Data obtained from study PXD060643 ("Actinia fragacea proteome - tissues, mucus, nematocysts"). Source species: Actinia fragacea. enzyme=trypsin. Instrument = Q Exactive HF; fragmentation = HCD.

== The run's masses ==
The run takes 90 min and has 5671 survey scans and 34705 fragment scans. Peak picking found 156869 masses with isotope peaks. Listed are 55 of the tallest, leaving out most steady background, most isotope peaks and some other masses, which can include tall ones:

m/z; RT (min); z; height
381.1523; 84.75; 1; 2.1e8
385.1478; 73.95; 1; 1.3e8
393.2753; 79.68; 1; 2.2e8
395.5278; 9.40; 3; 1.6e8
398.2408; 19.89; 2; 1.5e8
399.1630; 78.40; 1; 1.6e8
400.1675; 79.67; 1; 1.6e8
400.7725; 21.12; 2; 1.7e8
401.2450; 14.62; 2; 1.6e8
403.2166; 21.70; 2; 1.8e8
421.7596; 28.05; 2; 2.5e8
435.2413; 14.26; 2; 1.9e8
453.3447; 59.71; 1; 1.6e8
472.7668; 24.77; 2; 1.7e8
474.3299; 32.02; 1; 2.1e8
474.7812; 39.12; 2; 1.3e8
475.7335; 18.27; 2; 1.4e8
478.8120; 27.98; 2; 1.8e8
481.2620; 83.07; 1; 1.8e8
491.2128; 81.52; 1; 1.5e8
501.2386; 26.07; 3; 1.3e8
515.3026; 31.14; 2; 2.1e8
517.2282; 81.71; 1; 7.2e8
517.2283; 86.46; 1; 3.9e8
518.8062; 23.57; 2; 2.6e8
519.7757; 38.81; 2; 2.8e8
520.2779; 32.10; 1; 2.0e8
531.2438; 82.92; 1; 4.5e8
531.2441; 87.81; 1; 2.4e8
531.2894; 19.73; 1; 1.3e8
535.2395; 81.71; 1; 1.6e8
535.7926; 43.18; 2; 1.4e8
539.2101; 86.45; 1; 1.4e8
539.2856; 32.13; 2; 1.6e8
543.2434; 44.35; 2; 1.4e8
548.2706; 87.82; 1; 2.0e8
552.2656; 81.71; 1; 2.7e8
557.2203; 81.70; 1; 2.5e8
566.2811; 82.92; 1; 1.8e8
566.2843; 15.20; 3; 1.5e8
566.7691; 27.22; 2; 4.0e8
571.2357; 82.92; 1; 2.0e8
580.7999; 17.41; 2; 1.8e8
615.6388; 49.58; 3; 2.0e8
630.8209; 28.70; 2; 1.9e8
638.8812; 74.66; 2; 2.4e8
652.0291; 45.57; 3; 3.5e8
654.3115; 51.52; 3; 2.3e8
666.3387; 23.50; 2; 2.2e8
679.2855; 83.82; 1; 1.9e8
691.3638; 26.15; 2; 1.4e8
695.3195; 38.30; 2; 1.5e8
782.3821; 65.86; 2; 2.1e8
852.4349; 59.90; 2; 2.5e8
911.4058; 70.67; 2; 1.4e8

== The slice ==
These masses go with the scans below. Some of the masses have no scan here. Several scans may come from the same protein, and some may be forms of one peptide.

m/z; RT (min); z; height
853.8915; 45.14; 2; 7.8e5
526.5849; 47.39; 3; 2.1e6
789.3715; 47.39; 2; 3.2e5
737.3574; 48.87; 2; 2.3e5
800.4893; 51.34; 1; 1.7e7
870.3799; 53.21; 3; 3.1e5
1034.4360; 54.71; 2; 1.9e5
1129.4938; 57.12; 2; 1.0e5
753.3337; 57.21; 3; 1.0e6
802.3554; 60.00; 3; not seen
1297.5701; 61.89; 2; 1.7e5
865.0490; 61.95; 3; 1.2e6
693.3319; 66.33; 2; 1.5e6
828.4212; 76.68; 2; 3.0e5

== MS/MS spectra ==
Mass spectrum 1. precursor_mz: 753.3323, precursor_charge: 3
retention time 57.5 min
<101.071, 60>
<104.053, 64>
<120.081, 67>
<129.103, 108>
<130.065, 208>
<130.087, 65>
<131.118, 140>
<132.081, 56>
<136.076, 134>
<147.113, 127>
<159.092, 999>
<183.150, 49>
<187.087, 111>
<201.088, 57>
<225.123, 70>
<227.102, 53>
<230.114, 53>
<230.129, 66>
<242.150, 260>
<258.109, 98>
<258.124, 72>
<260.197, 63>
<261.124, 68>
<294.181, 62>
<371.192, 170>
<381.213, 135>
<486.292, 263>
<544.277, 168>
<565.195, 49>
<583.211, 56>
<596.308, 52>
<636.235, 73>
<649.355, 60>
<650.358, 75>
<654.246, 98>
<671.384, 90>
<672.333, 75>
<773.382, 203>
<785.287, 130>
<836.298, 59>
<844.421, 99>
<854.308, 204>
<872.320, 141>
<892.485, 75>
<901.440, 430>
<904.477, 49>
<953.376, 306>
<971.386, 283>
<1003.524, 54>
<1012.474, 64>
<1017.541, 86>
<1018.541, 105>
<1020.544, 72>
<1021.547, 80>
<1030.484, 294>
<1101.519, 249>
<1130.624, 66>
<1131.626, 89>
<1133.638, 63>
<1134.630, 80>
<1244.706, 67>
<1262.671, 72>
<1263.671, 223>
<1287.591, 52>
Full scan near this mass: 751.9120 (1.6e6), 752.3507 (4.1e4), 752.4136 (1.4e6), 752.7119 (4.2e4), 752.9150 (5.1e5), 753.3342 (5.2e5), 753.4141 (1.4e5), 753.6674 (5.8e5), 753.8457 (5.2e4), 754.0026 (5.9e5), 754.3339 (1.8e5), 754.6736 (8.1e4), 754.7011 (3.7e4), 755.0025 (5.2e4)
Suggested sequence: ENSHDAMSVWAEGATQYSFK
Chance of being right: 99%
Protein: Uncharacterized protein LOC116292207 (LOC116292207, A0A6P8HHL5, Actinia tenebrosa)
What each peak is:
<101.071, 60> Imm-Q
<104.053, 64> Imm-M
<120.081, 67> Imm-F
<129.103, 108> y_1-18
<130.065, 208> ?
<130.087, 65> y_1-17
<131.118, 140> ?
<132.081, 56> ?
<136.076, 134> Imm-Y
<147.113, 127> y_1
<159.092, 999> Imm-W
<183.150, 49> ?
<187.087, 111> ?
<201.088, 57> internal AE
<225.123, 70> ?
<227.102, 53> ?
<230.114, 53> internal TQ
<230.129, 66> internal WA-28
<242.150, 260> ?
<258.109, 98> internal AEG
<258.124, 72> internal WA
<260.197, 63> ?
<261.124, 68> ?
<294.181, 62> y_2
<371.192, 170> ?
<381.213, 135> y_3
<486.292, 263> ?
<544.277, 168> y_4
<565.195, 49> b_5-18
<583.211, 56> b_5
<596.308, 52> ?
<636.235, 73> b_6-18
<649.355, 60> ?
<650.358, 75> ?
<654.246, 98> b_6
<671.384, 90> ?
<672.333, 75> y_5
<773.382, 203> y_6
<785.287, 130> b_7
<836.298, 59> ?
<844.421, 99> y_7
<854.308, 204> b_8-18
<872.320, 141> b_8
<892.485, 75> ?
<901.440, 430> y_8
<904.477, 49> ?
<953.376, 306> b_9-18
<971.386, 283> b_9
<1003.524, 54> ?
<1012.474, 64> y_9-18
<1017.541, 86> ?
<1018.541, 105> ?
<1020.544, 72> ?
<1021.547, 80> ?
<1030.484, 294> y_9
<1101.519, 249> y_10
<1130.624, 66> ?
<1131.626, 89> ?
<1133.638, 63> ?
<1134.630, 80> ?
<1244.706, 67> ?
<1262.671, 72> ?
<1263.671, 223> ?
<1287.591, 52> y_11

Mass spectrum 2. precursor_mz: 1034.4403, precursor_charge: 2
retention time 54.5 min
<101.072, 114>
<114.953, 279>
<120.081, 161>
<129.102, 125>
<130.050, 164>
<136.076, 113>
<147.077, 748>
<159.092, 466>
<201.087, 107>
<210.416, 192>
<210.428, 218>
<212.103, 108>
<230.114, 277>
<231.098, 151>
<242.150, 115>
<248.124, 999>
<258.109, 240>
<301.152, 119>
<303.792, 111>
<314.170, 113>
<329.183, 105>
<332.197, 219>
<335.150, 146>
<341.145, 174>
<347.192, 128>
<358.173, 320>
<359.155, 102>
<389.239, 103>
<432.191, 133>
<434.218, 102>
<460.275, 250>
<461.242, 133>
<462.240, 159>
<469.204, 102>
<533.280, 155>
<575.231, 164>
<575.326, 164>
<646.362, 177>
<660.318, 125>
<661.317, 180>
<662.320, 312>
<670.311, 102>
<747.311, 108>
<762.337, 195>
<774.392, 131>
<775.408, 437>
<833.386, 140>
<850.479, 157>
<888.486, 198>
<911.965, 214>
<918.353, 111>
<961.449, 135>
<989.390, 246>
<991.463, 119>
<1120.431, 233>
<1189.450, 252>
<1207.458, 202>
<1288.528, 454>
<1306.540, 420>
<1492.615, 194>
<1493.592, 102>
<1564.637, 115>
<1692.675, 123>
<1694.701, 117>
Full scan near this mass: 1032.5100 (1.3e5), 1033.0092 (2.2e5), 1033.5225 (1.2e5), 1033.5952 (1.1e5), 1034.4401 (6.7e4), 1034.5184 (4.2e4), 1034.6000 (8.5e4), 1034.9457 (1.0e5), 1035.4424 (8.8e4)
Suggested sequence: TSFENSHDAMSVWAEGATQ
Chance of being right: 99%
Protein: Uncharacterized protein LOC116292207 (LOC116292207, A0A6P8HHL5, Actinia tenebrosa)
What each peak is:
<101.072, 114> Imm-Q
<114.953, 279> ?
<120.081, 161> Imm-F
<129.102, 125> ?
<130.050, 164> y_1-17
<136.076, 113> ?
<147.077, 748> y_1
<159.092, 466> Imm-W
<201.087, 107> internal AE
<210.416, 192> ?
<210.428, 218> ?
<212.103, 108> ?
<230.114, 277> y_2-18
<231.098, 151> y_2-17
<242.150, 115> ?
<248.124, 999> y_2
<258.109, 240> internal AEG
<301.152, 119> y_3-18
<303.792, 111> ?
<314.170, 113> ?
<329.183, 105> ?
<332.197, 219> ?
<335.150, 146> ?
<341.145, 174> ?
<347.192, 128> ?
<358.173, 320> y_4-18
<359.155, 102> y_4-17
<389.239, 103> ?
<432.191, 133> ?
<434.218, 102> ?
<460.275, 250> ?
<461.242, 133> ?
<462.240, 159> ?
<469.204, 102> ?
<533.280, 155> ?
<575.231, 164> ?
<575.326, 164> ?
<646.362, 177> ?
<660.318, 125> ?
<661.317, 180> ?
<662.320, 312> ?
<670.311, 102> ?
<747.311, 108> ?
<762.337, 195> y_7
<774.392, 131> ?
<775.408, 437> ?
<833.386, 140> ?
<850.479, 157> ?
<888.486, 198> ?
<911.965, 214> ?
<918.353, 111> b_8
<961.449, 135> ?
<989.390, 246> b_9
<991.463, 119> ?
<1120.431, 233> b_10
<1189.450, 252> b_11-18
<1207.458, 202> b_11
<1288.528, 454> b_12-18
<1306.540, 420> b_12
<1492.615, 194> b_13
<1493.592, 102> ?
<1564.637, 115> ?
<1692.675, 123> b_15
<1694.701, 117> ?

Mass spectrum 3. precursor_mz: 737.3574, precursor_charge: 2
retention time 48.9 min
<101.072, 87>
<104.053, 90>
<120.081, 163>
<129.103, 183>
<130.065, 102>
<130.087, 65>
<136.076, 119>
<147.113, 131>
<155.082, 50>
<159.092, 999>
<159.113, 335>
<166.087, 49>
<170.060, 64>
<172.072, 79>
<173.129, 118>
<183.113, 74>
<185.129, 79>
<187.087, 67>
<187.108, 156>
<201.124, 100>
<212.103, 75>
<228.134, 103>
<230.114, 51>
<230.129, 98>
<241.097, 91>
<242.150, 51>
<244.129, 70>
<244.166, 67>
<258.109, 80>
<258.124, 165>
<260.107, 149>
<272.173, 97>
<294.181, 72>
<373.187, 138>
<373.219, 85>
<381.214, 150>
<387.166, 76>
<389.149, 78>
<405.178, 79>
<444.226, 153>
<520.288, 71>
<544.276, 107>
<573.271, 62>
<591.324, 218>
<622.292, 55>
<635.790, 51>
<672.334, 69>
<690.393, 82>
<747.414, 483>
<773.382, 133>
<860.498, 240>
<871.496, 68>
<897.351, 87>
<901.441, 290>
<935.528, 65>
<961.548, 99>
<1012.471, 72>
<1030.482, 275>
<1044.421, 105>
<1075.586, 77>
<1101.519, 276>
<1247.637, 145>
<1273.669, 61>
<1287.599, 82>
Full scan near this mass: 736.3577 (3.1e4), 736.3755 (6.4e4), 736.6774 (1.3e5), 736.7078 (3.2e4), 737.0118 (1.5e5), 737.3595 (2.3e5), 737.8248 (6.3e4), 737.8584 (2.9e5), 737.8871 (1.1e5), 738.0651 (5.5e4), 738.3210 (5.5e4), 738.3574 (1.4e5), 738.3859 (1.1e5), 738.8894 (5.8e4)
Relative to scan 1, this peptide measures about 784.27 Da lighter. The peaks in common include scan 1's y_3, y_4, y_5, y_6, y_8, y_9, y_10 and y_11. Moved by the same mass: that scan's b_9 to 187.108 (b_2 here).
Suggested sequence: SVWAEGATQYSFK
Chance of being right: 99%
Protein: Uncharacterized protein LOC116292207 (LOC116292207, A0A6P8HHL5, Actinia tenebrosa)
What each peak is:
<101.072, 87> Imm-Q
<104.053, 90> ?
<120.081, 163> Imm-F
<129.103, 183> y_1-18
<130.065, 102> ?
<130.087, 65> y_1-17
<136.076, 119> Imm-Y
<147.113, 131> y_1
<155.082, 50> ?
<159.092, 999> Imm-W
<159.113, 335> a_2
<166.087, 49> ?
<170.060, 64> ?
<172.072, 79> ?
<173.129, 118> ?
<183.113, 74> ?
<185.129, 79> ?
<187.087, 67> ?
<187.108, 156> b_2
<201.124, 100> ?
<212.103, 75> internal TQ-18
<228.134, 103> ?
<230.114, 51> internal TQ
<230.129, 98> internal WA-28
<241.097, 91> ?
<242.150, 51> ?
<244.129, 70> ?
<244.166, 67> ?
<258.109, 80> internal AEG
<258.124, 165> internal WA
<260.107, 149> ?
<272.173, 97> ?
<294.181, 72> y_2
<373.187, 138> b_3
<373.219, 85> ?
<381.214, 150> y_3
<387.166, 76> internal WAE
<389.149, 78> ?
<405.178, 79> ?
<444.226, 153> b_4
<520.288, 71> ?
<544.276, 107> y_4
<573.271, 62> b_5
<591.324, 218> ?
<622.292, 55> ?
<635.790, 51> y_11-17^2
<672.334, 69> y_5
<690.393, 82> ?
<747.414, 483> ?
<773.382, 133> y_6
<860.498, 240> ?
<871.496, 68> ?
<897.351, 87> ?
<901.441, 290> y_8
<935.528, 65> ?
<961.548, 99> ?
<1012.471, 72> y_9-18
<1030.482, 275> y_9
<1044.421, 105> ?
<1075.586, 77> ?
<1101.519, 276> y_10
<1247.637, 145> ?
<1273.669, 61> ?
<1287.599, 82> y_11

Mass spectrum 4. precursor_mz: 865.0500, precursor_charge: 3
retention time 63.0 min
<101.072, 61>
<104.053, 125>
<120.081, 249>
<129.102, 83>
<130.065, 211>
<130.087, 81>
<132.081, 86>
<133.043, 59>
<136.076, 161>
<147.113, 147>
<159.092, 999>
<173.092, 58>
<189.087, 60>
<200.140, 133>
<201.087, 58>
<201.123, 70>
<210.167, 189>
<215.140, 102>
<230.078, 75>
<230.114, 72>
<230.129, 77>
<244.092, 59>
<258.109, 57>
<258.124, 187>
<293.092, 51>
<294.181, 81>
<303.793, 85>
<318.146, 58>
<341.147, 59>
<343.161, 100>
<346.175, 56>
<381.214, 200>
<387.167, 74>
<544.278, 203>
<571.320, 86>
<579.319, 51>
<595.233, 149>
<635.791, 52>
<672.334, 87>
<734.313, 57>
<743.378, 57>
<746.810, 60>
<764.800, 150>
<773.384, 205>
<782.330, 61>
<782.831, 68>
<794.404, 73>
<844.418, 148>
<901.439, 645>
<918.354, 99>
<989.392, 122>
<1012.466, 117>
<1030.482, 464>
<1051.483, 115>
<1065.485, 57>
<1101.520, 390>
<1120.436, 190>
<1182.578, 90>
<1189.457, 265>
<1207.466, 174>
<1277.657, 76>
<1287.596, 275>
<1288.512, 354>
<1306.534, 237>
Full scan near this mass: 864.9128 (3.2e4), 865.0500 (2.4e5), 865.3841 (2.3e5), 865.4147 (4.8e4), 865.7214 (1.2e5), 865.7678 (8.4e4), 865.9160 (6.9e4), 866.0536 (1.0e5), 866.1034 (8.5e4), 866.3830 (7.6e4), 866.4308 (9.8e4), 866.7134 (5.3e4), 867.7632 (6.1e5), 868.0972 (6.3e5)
Compared with scan 1, this peptide measures about 335.15 Da heavier. The peaks in common include that scan's y_4, y_5, y_6, y_7, y_8, y_9, y_10 and y_11. Moved by the same mass: that scan's b_5 to 918.354 (b_8 here), b_6 to 989.392 (b_9 here), b_7 to 1120.436 (b_10 here), b_8 to 1207.466 (b_11 here), b_9 to 1306.534 (b_12 here).
Suggested sequence: TSFENSHDAMSVWAEGATQYSFK
Chance of being right: 99%
Protein: Uncharacterized protein LOC116292207 (LOC116292207, A0A6P8HHL5, Actinia tenebrosa)
What each peak is:
<101.072, 61> Imm-Q
<104.053, 125> Imm-M
<120.081, 249> Imm-F
<129.102, 83> y_1-18
<130.065, 211> ?
<130.087, 81> y_1-17
<132.081, 86> ?
<133.043, 59> ?
<136.076, 161> Imm-Y
<147.113, 147> y_1
<159.092, 999> Imm-W
<173.092, 58> internal AT
<189.087, 60> b_2
<200.140, 133> ?
<201.087, 58> internal AE
<201.123, 70> ?
<210.167, 189> ?
<215.140, 102> ?
<230.078, 75> ?
<230.114, 72> internal TQ
<230.129, 77> internal WA-28
<244.092, 59> internal EN
<258.109, 57> internal AEG
<258.124, 187> internal WA
<293.092, 51> ?
<294.181, 81> y_2
<303.793, 85> ?
<318.146, 58> b_3-18
<341.147, 59> ?
<343.161, 100> ?
<346.175, 56> ?
<381.214, 200> y_3
<387.167, 74> internal WAE
<544.278, 203> y_4
<571.320, 86> ?
<579.319, 51> ?
<595.233, 149> b_11-18^2
<635.791, 52> y_11-17^2
<672.334, 87> y_5
<734.313, 57> ?
<743.378, 57> ?
<746.810, 60> b_13^2
<764.800, 150> ?
<773.384, 205> y_6
<782.330, 61> b_14^2
<782.831, 68> b_14^2 iso1
<794.404, 73> ?
<844.418, 148> y_7
<901.439, 645> y_8
<918.354, 99> b_8
<989.392, 122> b_9
<1012.466, 117> y_9-18
<1030.482, 464> y_9
<1051.483, 115> ?
<1065.485, 57> ?
<1101.520, 390> y_10
<1120.436, 190> b_10
<1182.578, 90> ?
<1189.457, 265> b_11-18
<1207.466, 174> b_11
<1277.657, 76> ?
<1287.596, 275> y_11
<1288.512, 354> ?
<1306.534, 237> b_12

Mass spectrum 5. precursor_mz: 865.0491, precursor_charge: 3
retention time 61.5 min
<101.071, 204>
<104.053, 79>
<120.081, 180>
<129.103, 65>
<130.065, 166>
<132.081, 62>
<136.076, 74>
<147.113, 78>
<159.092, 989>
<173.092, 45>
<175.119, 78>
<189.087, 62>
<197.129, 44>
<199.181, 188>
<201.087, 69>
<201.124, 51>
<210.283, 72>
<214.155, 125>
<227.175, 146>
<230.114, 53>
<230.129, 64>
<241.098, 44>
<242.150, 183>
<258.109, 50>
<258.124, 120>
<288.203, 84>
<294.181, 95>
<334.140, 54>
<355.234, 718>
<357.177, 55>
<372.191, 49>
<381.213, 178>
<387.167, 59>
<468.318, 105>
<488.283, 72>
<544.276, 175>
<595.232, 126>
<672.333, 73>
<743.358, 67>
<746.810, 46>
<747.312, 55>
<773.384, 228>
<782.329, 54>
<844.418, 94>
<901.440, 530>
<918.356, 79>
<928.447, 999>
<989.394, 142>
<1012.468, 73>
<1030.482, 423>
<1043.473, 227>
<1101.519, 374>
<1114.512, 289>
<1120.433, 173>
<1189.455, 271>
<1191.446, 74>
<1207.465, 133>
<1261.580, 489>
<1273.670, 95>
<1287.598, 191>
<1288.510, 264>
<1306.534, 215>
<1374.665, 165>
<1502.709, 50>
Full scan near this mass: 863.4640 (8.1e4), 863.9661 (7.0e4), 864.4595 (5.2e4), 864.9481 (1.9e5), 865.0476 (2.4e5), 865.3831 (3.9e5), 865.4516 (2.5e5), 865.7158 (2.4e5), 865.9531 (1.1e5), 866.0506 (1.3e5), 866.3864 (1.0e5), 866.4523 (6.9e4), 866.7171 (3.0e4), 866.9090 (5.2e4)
The same precursor as scan 4. The peaks in common include scan 4's y_4, y_5, y_6, y_7, y_8, y_9, y_10 and y_11.
Suggested sequence: TSFENSHDAMSVWAEGATQYSFK
Chance of being right: 99%
Protein: Uncharacterized protein LOC116292207 (LOC116292207, A0A6P8HHL5, Actinia tenebrosa)
What each peak is:
<101.071, 204> Imm-Q
<104.053, 79> Imm-M
<120.081, 180> Imm-F
<129.103, 65> y_1-18
<130.065, 166> ?
<132.081, 62> ?
<136.076, 74> Imm-Y
<147.113, 78> y_1
<159.092, 989> Imm-W
<173.092, 45> internal AT
<175.119, 78> ?
<189.087, 62> b_2
<197.129, 44> ?
<199.181, 188> ?
<201.087, 69> internal AE
<201.124, 51> ?
<210.283, 72> ?
<214.155, 125> ?
<227.175, 146> ?
<230.114, 53> internal TQ
<230.129, 64> internal WA-28
<241.098, 44> ?
<242.150, 183> ?
<258.109, 50> internal AEG
<258.124, 120> internal WA
<288.203, 84> ?
<294.181, 95> y_2
<334.140, 54> ?
<355.234, 718> ?
<357.177, 55> ?
<372.191, 49> ?
<381.213, 178> y_3
<387.167, 59> internal WAE
<468.318, 105> ?
<488.283, 72> ?
<544.276, 175> y_4
<595.232, 126> b_11-18^2
<672.333, 73> y_5
<743.358, 67> ?
<746.810, 46> b_13^2
<747.312, 55> b_13^2 iso1
<773.384, 228> y_6
<782.329, 54> b_14^2
<844.418, 94> y_7
<901.440, 530> y_8
<918.356, 79> b_8
<928.447, 999> ?
<989.394, 142> b_9
<1012.468, 73> y_9-18
<1030.482, 423> y_9
<1043.473, 227> ?
<1101.519, 374> y_10
<1114.512, 289> ?
<1120.433, 173> b_10
<1189.455, 271> b_11-18
<1191.446, 74> ?
<1207.465, 133> b_11
<1261.580, 489> ?
<1273.670, 95> ?
<1287.598, 191> y_11
<1288.510, 264> ?
<1306.534, 215> b_12
<1374.665, 165> ?
<1502.709, 50> ?
Likely interfering peptide: LIQIFADPNNDAELR/2 at m/z 864.95, with 175.119 y_1 | 227.175 b_2 | 288.203 y_2 | 355.234 b_3 | 468.318 b_4 | 488.283 y_4 | 928.447 y_8 | 1043.473 y_9 | 1114.512 y_10 | 1261.580 y_11 | 1374.665 y_12

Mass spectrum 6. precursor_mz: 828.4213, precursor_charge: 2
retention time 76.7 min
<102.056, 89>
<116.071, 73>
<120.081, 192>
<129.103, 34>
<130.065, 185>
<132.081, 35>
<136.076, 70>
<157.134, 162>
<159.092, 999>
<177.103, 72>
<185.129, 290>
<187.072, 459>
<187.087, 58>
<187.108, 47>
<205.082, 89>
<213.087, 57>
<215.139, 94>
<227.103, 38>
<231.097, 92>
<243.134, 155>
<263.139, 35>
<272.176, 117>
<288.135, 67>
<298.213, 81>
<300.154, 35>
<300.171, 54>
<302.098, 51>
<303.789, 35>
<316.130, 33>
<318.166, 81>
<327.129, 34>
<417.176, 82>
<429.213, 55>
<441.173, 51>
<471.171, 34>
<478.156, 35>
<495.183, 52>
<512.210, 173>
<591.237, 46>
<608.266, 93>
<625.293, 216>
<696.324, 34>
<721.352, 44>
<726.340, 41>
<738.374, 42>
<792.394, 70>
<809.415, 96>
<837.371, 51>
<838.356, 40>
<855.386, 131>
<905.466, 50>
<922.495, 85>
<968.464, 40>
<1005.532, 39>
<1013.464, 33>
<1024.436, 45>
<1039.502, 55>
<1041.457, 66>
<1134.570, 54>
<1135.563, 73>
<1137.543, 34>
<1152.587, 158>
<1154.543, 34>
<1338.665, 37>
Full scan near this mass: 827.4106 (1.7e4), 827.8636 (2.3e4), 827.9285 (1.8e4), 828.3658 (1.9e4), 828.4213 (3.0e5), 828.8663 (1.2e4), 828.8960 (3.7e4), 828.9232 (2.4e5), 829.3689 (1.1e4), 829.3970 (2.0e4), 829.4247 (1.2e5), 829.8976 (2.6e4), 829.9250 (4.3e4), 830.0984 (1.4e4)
Suggested sequence: AILPDNNAITEWIEG
Chance of being right: 99%
Protein: Uncharacterized protein LOC116292207 (LOC116292207, A0A6P8HHL5, Actinia tenebrosa)
What each peak is:
<102.056, 89> Imm-E
<116.071, 73> ?
<120.081, 192> ?
<129.103, 34> ?
<130.065, 185> ?
<132.081, 35> ?
<136.076, 70> ?
<157.134, 162> a_2
<159.092, 999> Imm-W
<177.103, 72> ?
<185.129, 290> b_2
<187.072, 459> y_2-18
<187.087, 58> ?
<187.108, 47> ?
<205.082, 89> y_2
<213.087, 57> internal PD
<215.139, 94> internal IT
<227.103, 38> ?
<231.097, 92> internal TE
<243.134, 155> internal IE
<263.139, 35> ?
<272.176, 117> internal WI-28
<288.135, 67> internal EW-28
<298.213, 81> b_3
<300.154, 35> y_3-18
<300.171, 54> internal WI
<302.098, 51> ?
<303.789, 35> ?
<316.130, 33> internal EW
<318.166, 81> y_3
<327.129, 34> internal PDN
<417.176, 82> internal TEW
<429.213, 55> internal EWI
<441.173, 51> internal PDNN
<471.171, 34> ?
<478.156, 35> ?
<495.183, 52> ?
<512.210, 173> internal PDNNA
<591.237, 46> ?
<608.266, 93> ?
<625.293, 216> internal PDNNAI
<696.324, 34> ?
<721.352, 44> b_7-17
<726.340, 41> ?
<738.374, 42> b_7
<792.394, 70> b_8-17
<809.415, 96> b_8
<837.371, 51> ?
<838.356, 40> ?
<855.386, 131> ?
<905.466, 50> b_9-17
<922.495, 85> b_9
<968.464, 40> ?
<1005.532, 39> b_10-18
<1013.464, 33> ?
<1024.436, 45> ?
<1039.502, 55> ?
<1041.457, 66> ?
<1134.570, 54> b_11-18
<1135.563, 73> b_11-17
<1137.543, 34> ?
<1152.587, 158> b_11
<1154.543, 34> ?
<1338.665, 37> b_12

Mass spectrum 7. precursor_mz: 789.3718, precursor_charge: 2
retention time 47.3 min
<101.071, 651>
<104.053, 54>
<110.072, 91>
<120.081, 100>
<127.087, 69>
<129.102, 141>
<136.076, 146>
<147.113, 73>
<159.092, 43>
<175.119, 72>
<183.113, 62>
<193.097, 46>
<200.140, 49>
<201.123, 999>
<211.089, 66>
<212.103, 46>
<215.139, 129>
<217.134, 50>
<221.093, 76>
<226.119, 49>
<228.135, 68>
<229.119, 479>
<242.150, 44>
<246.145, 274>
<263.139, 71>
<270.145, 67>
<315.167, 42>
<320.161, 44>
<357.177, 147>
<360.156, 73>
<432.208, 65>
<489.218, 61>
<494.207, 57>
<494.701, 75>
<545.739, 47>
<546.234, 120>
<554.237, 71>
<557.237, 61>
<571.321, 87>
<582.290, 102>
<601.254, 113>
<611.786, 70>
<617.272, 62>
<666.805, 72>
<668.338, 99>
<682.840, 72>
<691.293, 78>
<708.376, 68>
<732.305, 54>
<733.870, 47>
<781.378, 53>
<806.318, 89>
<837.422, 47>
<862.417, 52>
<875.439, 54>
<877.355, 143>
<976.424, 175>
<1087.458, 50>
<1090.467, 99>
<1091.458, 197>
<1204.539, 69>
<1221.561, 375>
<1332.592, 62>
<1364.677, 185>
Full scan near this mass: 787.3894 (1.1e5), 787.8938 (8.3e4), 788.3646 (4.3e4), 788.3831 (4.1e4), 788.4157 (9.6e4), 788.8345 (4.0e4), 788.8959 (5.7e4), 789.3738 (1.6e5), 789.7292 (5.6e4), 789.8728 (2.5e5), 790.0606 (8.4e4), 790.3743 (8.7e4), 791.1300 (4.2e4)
Suggested sequence: DIQPFDGHHDAVNI
Chance of being right: 99%
Protein: Uncharacterized protein LOC116292207 (LOC116292207, A0A6P8HHL5, Actinia tenebrosa)
What each peak is:
<101.071, 651> Imm-Q
<104.053, 54> ?
<110.072, 91> Imm-H
<120.081, 100> Imm-F
<127.087, 69> ?
<129.102, 141> ?
<136.076, 146> ?
<147.113, 73> ?
<159.092, 43> ?
<175.119, 72> ?
<183.113, 62> ?
<193.097, 46> ?
<200.140, 49> ?
<201.123, 999> a_2
<211.089, 66> ?
<212.103, 46> ?
<215.139, 129> ?
<217.134, 50> ?
<221.093, 76> ?
<226.119, 49> internal QP
<228.135, 68> y_2-18
<229.119, 479> b_2
<242.150, 44> internal IQ
<246.145, 274> y_2
<263.139, 71> ?
<270.145, 67> ?
<315.167, 42> ?
<320.161, 44> ?
<357.177, 147> b_3
<360.156, 73> internal PFD
<432.208, 65> ?
<489.218, 61> y_9^2
<494.207, 57> ?
<494.701, 75> ?
<545.739, 47> ?
<546.234, 120> ?
<554.237, 71> y_10-17^2
<557.237, 61> ?
<571.321, 87> ?
<582.290, 102> ?
<601.254, 113> ?
<611.786, 70> ?
<617.272, 62> b_11^2
<666.805, 72> b_12^2
<668.338, 99> y_6
<682.840, 72> ?
<691.293, 78> internal PFDGHH
<708.376, 68> ?
<732.305, 54> ?
<733.870, 47> ?
<781.378, 53> ?
<806.318, 89> ?
<837.422, 47> ?
<862.417, 52> y_8
<875.439, 54> ?
<877.355, 143> ?
<976.424, 175> ?
<1087.458, 50> ?
<1090.467, 99> ?
<1091.458, 197> ?
<1204.539, 69> y_11-17
<1221.561, 375> y_11
<1332.592, 62> b_12
<1364.677, 185> ?

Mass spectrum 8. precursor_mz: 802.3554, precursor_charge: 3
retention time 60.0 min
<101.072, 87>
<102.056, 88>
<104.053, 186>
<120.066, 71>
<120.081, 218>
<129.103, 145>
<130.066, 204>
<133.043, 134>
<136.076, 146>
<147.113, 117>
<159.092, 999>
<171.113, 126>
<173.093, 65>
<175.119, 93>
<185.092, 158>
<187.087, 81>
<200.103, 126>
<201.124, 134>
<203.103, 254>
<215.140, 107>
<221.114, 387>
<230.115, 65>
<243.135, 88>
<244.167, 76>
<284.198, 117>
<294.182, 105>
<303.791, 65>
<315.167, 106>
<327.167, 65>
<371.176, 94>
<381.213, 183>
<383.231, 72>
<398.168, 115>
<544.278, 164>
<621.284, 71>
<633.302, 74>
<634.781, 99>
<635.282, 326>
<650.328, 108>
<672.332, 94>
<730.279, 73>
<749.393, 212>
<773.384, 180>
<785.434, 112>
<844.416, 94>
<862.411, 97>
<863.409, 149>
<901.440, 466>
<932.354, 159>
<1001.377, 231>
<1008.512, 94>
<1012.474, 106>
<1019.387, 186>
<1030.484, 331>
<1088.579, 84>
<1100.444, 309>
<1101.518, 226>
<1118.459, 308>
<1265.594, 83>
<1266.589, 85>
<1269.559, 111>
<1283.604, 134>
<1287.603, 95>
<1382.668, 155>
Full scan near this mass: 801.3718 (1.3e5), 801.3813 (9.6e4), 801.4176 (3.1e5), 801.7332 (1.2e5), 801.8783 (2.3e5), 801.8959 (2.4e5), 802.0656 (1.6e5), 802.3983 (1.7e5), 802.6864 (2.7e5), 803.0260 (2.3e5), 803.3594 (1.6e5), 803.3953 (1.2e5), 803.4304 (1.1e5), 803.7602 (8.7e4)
Relative to scan 1, this peptide measures about 147.07 Da heavier. Shared peaks include scan 1's y_4, y_5, y_6, y_7, y_8, y_9, y_10 and y_11. Moved by the same mass: scan 1's b_5 to 730.279 (b_6 here), b_7 to 932.354 (b_8 here), b_8 to 1019.387 (b_9 here), b_9 to 1118.459 (b_10 here).
Suggested sequence: FENSHDAMSVWAEGATQYSFK
Chance of being right: 99%
Protein: Uncharacterized protein LOC116292207 (LOC116292207, A0A6P8HHL5, Actinia tenebrosa)
What each peak is:
<101.072, 87> Imm-Q
<102.056, 88> Imm-E
<104.053, 186> Imm-M
<120.066, 71> ?
<120.081, 218> Imm-F
<129.103, 145> y_1-18
<130.066, 204> ?
<133.043, 134> ?
<136.076, 146> Imm-Y
<147.113, 117> y_1
<159.092, 999> Imm-W
<171.113, 126> ?
<173.093, 65> internal AT
<175.119, 93> ?
<185.092, 158> ?
<187.087, 81> ?
<200.103, 126> ?
<201.124, 134> ?
<203.103, 254> ?
<215.140, 107> ?
<221.114, 387> ?
<230.115, 65> internal TQ
<243.135, 88> ?
<244.167, 76> ?
<284.198, 117> ?
<294.182, 105> y_2
<303.791, 65> ?
<315.167, 106> ?
<327.167, 65> ?
<371.176, 94> ?
<381.213, 183> y_3
<383.231, 72> ?
<398.168, 115> internal YSF
<544.278, 164> y_4
<621.284, 71> ?
<633.302, 74> ?
<634.781, 99> ?
<635.282, 326> ?
<650.328, 108> ?
<672.332, 94> y_5
<730.279, 73> b_6
<749.393, 212> ?
<773.384, 180> y_6
<785.434, 112> ?
<844.416, 94> y_7
<862.411, 97> ?
<863.409, 149> ?
<901.440, 466> y_8
<932.354, 159> b_8
<1001.377, 231> b_9-18
<1008.512, 94> ?
<1012.474, 106> y_9-18
<1019.387, 186> b_9
<1030.484, 331> y_9
<1088.579, 84> ?
<1100.444, 309> b_10-18
<1101.518, 226> y_10
<1118.459, 308> b_10
<1265.594, 83> ?
<1266.589, 85> ?
<1269.559, 111> ?
<1283.604, 134> ?
<1287.603, 95> y_11
<1382.668, 155> ?

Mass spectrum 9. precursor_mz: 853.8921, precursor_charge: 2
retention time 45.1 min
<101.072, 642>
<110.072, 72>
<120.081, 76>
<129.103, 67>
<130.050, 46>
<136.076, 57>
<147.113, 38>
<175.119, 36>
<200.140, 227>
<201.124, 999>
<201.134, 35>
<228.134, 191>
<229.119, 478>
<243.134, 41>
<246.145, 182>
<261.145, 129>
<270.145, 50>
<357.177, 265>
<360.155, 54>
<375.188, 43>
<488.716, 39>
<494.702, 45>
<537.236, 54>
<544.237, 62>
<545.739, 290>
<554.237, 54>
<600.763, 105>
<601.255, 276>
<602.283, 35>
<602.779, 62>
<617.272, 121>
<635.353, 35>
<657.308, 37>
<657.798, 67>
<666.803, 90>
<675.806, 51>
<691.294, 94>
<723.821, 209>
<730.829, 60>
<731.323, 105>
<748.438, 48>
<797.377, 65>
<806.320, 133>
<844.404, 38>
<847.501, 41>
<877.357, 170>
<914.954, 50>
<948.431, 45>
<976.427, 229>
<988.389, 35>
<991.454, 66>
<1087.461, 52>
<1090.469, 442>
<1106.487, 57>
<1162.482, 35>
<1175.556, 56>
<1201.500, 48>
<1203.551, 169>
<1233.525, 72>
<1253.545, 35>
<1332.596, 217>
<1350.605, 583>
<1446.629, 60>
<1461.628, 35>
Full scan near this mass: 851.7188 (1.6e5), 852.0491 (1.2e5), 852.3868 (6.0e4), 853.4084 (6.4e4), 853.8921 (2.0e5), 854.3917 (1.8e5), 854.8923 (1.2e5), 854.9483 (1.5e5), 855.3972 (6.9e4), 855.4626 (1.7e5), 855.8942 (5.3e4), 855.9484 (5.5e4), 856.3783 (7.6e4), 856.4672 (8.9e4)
Relative to scan 7, the neutral mass is about 129.04 Da heavier. Shared peaks include scan 7's b_2, b_3, b_11^2, b_12 and b_12^2. Moved by the same mass: scan 7's y_2 to 375.188 (y_3 here), y_6 to 797.377 (y_7 here), y_8 to 991.454 (y_9 here), y_11 to 1350.605 (y_12 here).
Suggested sequence: DIQPFDGHHDAVNIE
Chance of being right: 99%
Protein: Uncharacterized protein LOC116292207 (LOC116292207, A0A6P8HHL5, Actinia tenebrosa)
What each peak is:
<101.072, 642> Imm-Q
<110.072, 72> Imm-H
<120.081, 76> Imm-F
<129.103, 67> ?
<130.050, 46> y_1-18
<136.076, 57> ?
<147.113, 38> ?
<175.119, 36> ?
<200.140, 227> internal NI-28
<201.124, 999> a_2
<201.134, 35> ?
<228.134, 191> internal NI
<229.119, 478> b_2
<243.134, 41> y_2-18
<246.145, 182> ?
<261.145, 129> y_2
<270.145, 50> ?
<357.177, 265> b_3
<360.155, 54> internal PFD
<375.188, 43> y_3
<488.716, 39> ?
<494.702, 45> ?
<537.236, 54> ?
<544.237, 62> ?
<545.739, 290> ?
<554.237, 54> internal PFDGH
<600.763, 105> ?
<601.255, 276> ?
<602.283, 35> ?
<602.779, 62> ?
<617.272, 121> b_11^2
<635.353, 35> ?
<657.308, 37> ?
<657.798, 67> b_12-18^2
<666.803, 90> b_12^2
<675.806, 51> y_12^2
<691.294, 94> internal PFDGHH
<723.821, 209> b_13^2
<730.829, 60> y_13-18^2
<731.323, 105> y_13-17^2
<748.438, 48> ?
<797.377, 65> y_7
<806.320, 133> ?
<844.404, 38> ?
<847.501, 41> ?
<877.357, 170> ?
<914.954, 50> ?
<948.431, 45> ?
<976.427, 229> ?
<988.389, 35> ?
<991.454, 66> y_9
<1087.461, 52> ?
<1090.469, 442> ?
<1106.487, 57> y_10
<1162.482, 35> b_10
<1175.556, 56> ?
<1201.500, 48> ?
<1203.551, 169> ?
<1233.525, 72> b_11
<1253.545, 35> y_11
<1332.596, 217> b_12
<1350.605, 583> y_12
<1446.629, 60> b_13
<1461.628, 35> y_13-17

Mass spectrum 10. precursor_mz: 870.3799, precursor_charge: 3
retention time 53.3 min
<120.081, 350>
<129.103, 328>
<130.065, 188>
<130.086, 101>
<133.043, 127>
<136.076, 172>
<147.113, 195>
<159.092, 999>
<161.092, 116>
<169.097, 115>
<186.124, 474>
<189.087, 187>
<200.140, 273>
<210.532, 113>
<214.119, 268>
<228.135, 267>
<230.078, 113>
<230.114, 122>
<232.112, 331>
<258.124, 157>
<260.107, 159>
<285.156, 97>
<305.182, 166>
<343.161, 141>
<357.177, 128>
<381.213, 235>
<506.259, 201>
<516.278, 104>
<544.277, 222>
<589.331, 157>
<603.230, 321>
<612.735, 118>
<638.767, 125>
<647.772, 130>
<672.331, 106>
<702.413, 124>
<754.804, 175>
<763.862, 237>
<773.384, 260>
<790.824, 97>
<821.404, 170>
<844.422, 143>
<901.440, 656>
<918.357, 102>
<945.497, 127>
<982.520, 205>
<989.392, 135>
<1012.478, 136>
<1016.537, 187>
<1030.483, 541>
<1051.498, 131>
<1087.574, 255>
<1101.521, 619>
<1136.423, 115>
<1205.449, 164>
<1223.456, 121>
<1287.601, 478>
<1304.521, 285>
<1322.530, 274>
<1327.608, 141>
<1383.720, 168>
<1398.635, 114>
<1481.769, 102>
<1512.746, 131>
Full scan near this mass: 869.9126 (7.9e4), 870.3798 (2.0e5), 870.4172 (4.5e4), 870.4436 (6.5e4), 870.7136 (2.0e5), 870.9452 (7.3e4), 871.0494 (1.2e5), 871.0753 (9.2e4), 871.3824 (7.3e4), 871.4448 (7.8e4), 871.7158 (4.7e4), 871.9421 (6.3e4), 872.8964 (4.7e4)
Relative to scan 4, the neutral mass is about 15.99 Da heavier. Recurring here: that scan's y_4, y_5, y_6, y_7, y_8, y_9, y_10 and y_11. Shifted by that mass, divided by the ion's charge: that scan's b_10 to 1136.423, b_11 to 1223.456, b_12 to 1322.530, b_13^2 to 754.804.
Suggested sequence: TSFENSHDAM(ox)SVWAEGATQYSFK
Chance of being right: 99%
Protein: Uncharacterized protein LOC116292207 (LOC116292207, A0A6P8HHL5, Actinia tenebrosa)
What each peak is:
<120.081, 350> Imm-F
<129.103, 328> y_1-18
<130.065, 188> ?
<130.086, 101> y_1-17
<133.043, 127> ?
<136.076, 172> Imm-Y
<147.113, 195> y_1
<159.092, 999> Imm-W
<161.092, 116> a_2
<169.097, 115> ?
<186.124, 474> ?
<189.087, 187> b_2
<200.140, 273> ?
<210.532, 113> ?
<214.119, 268> ?
<228.135, 267> ?
<230.078, 113> ?
<230.114, 122> internal TQ
<232.112, 331> ?
<258.124, 157> internal WA
<260.107, 159> ?
<285.156, 97> ?
<305.182, 166> ?
<343.161, 141> ?
<357.177, 128> ?
<381.213, 235> y_3
<506.259, 201> ?
<516.278, 104> ?
<544.277, 222> y_4
<589.331, 157> ?
<603.230, 321> b_11-18^2
<612.735, 118> ?
<638.767, 125> ?
<647.772, 130> ?
<672.331, 106> y_5
<702.413, 124> ?
<754.804, 175> b_13^2
<763.862, 237> ?
<773.384, 260> y_6
<790.824, 97> ?
<821.404, 170> ?
<844.422, 143> y_7
<901.440, 656> y_8
<918.357, 102> b_8
<945.497, 127> ?
<982.520, 205> ?
<989.392, 135> b_9
<1012.478, 136> y_9-18
<1016.537, 187> ?
<1030.483, 541> y_9
<1051.498, 131> ?
<1087.574, 255> ?
<1101.521, 619> y_10
<1136.423, 115> b_10
<1205.449, 164> b_11-18
<1223.456, 121> b_11
<1287.601, 478> y_11
<1304.521, 285> b_12-18
<1322.530, 274> b_12
<1327.608, 141> ?
<1383.720, 168> ?
<1398.635, 114> ?
<1481.769, 102> ?
<1512.746, 131> ?

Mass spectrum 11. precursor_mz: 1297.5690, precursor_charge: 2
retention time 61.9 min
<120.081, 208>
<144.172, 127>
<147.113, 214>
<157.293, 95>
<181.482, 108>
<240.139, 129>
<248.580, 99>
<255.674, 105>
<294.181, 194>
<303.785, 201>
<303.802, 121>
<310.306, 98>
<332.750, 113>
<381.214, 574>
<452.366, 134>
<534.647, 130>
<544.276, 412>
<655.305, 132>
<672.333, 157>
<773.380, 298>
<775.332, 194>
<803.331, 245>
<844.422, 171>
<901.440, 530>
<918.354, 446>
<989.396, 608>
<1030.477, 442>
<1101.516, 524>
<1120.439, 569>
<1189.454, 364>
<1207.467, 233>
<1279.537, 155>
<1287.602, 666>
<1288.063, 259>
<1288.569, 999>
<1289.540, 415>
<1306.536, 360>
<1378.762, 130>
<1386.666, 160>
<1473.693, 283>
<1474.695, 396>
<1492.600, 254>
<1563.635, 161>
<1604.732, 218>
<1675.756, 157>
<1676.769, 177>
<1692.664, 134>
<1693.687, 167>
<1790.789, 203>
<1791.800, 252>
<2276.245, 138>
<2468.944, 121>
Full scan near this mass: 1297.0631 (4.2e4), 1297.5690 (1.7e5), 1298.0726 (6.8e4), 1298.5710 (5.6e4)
Suggested sequence: TSFENSHDAMSVWAEGATQYSFK as its M+1 isotope
Chance of being right: 99%
Protein: Uncharacterized protein LOC116292207 (LOC116292207, A0A6P8HHL5, Actinia tenebrosa)
What each peak is:
<120.081, 208> Imm-F
<144.172, 127> ?
<147.113, 214> y_1
<157.293, 95> ?
<181.482, 108> ?
<240.139, 129> ?
<248.580, 99> ?
<255.674, 105> ?
<294.181, 194> y_2
<303.785, 201> ?
<303.802, 121> ?
<310.306, 98> ?
<332.750, 113> ?
<381.214, 574> y_3
<452.366, 134> ?
<534.647, 130> ?
<544.276, 412> y_4
<655.305, 132> y_5-17
<672.333, 157> y_5
<773.380, 298> y_6
<775.332, 194> a_7
<803.331, 245> b_7
<844.422, 171> y_7
<901.440, 530> y_8
<918.354, 446> b_8
<989.396, 608> b_9
<1030.477, 442> y_9
<1101.516, 524> y_10
<1120.439, 569> b_10
<1189.454, 364> b_11-18
<1207.467, 233> b_11
<1279.537, 155> ?
<1287.602, 666> y_11
<1288.063, 259> p-18^2
<1288.569, 999> p-17^2
<1289.540, 415> ?
<1306.536, 360> b_12
<1378.762, 130> ?
<1386.666, 160> y_12
<1473.693, 283> y_13
<1474.695, 396> y_13 iso1
<1492.600, 254> b_13
<1563.635, 161> b_14
<1604.732, 218> y_14
<1675.756, 157> y_15
<1676.769, 177> y_15 iso1
<1692.664, 134> b_15
<1693.687, 167> ?
<1790.789, 203> y_16
<1791.800, 252> y_16 iso1
<2276.245, 138> ?
<2468.944, 121> ?

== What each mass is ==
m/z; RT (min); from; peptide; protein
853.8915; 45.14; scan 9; DIQPFDGHHDAVNIE; Uncharacterized protein LOC116292207 (A0A6P8HHL5)
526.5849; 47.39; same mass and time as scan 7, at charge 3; DIQPFDGHHDAVNI; Uncharacterized protein LOC116292207 (A0A6P8HHL5)
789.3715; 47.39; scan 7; DIQPFDGHHDAVNI; Uncharacterized protein LOC116292207 (A0A6P8HHL5)
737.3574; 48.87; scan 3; SVWAEGATQYSFK; Uncharacterized protein LOC116292207 (A0A6P8HHL5)
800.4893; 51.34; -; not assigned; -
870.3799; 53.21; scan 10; TSFENSHDAM(ox)SVWAEGATQYSFK; Uncharacterized protein LOC116292207 (A0A6P8HHL5)
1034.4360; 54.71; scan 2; TSFENSHDAMSVWAEGATQ; Uncharacterized protein LOC116292207 (A0A6P8HHL5)
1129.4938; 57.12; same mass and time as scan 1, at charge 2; ENSHDAMSVWAEGATQYSFK; Uncharacterized protein LOC116292207 (A0A6P8HHL5)
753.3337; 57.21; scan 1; ENSHDAMSVWAEGATQYSFK; Uncharacterized protein LOC116292207 (A0A6P8HHL5)
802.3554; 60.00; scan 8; FENSHDAMSVWAEGATQYSFK; Uncharacterized protein LOC116292207 (A0A6P8HHL5)
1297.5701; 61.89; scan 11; TSFENSHDAMSVWAEGATQYSFK as its M+1 isotope; Uncharacterized protein LOC116292207 (A0A6P8HHL5)
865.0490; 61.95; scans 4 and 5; TSFENSHDAMSVWAEGATQYSFK; Uncharacterized protein LOC116292207 (A0A6P8HHL5)
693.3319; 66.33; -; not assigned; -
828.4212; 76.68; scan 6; AILPDNNAITEWIEG; Uncharacterized protein LOC116292207 (A0A6P8HHL5)

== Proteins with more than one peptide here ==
- Scans 1, 2, 3, 4, 5, 6, 7, 8, 9, 10 and 11: 8 peptides of Uncharacterized protein LOC116292207 (LOC116292207, A0A6P8HHL5, Actinia tenebrosa). These scans cover residues 157-179, 264-278 and 290-304 of its 679 residues.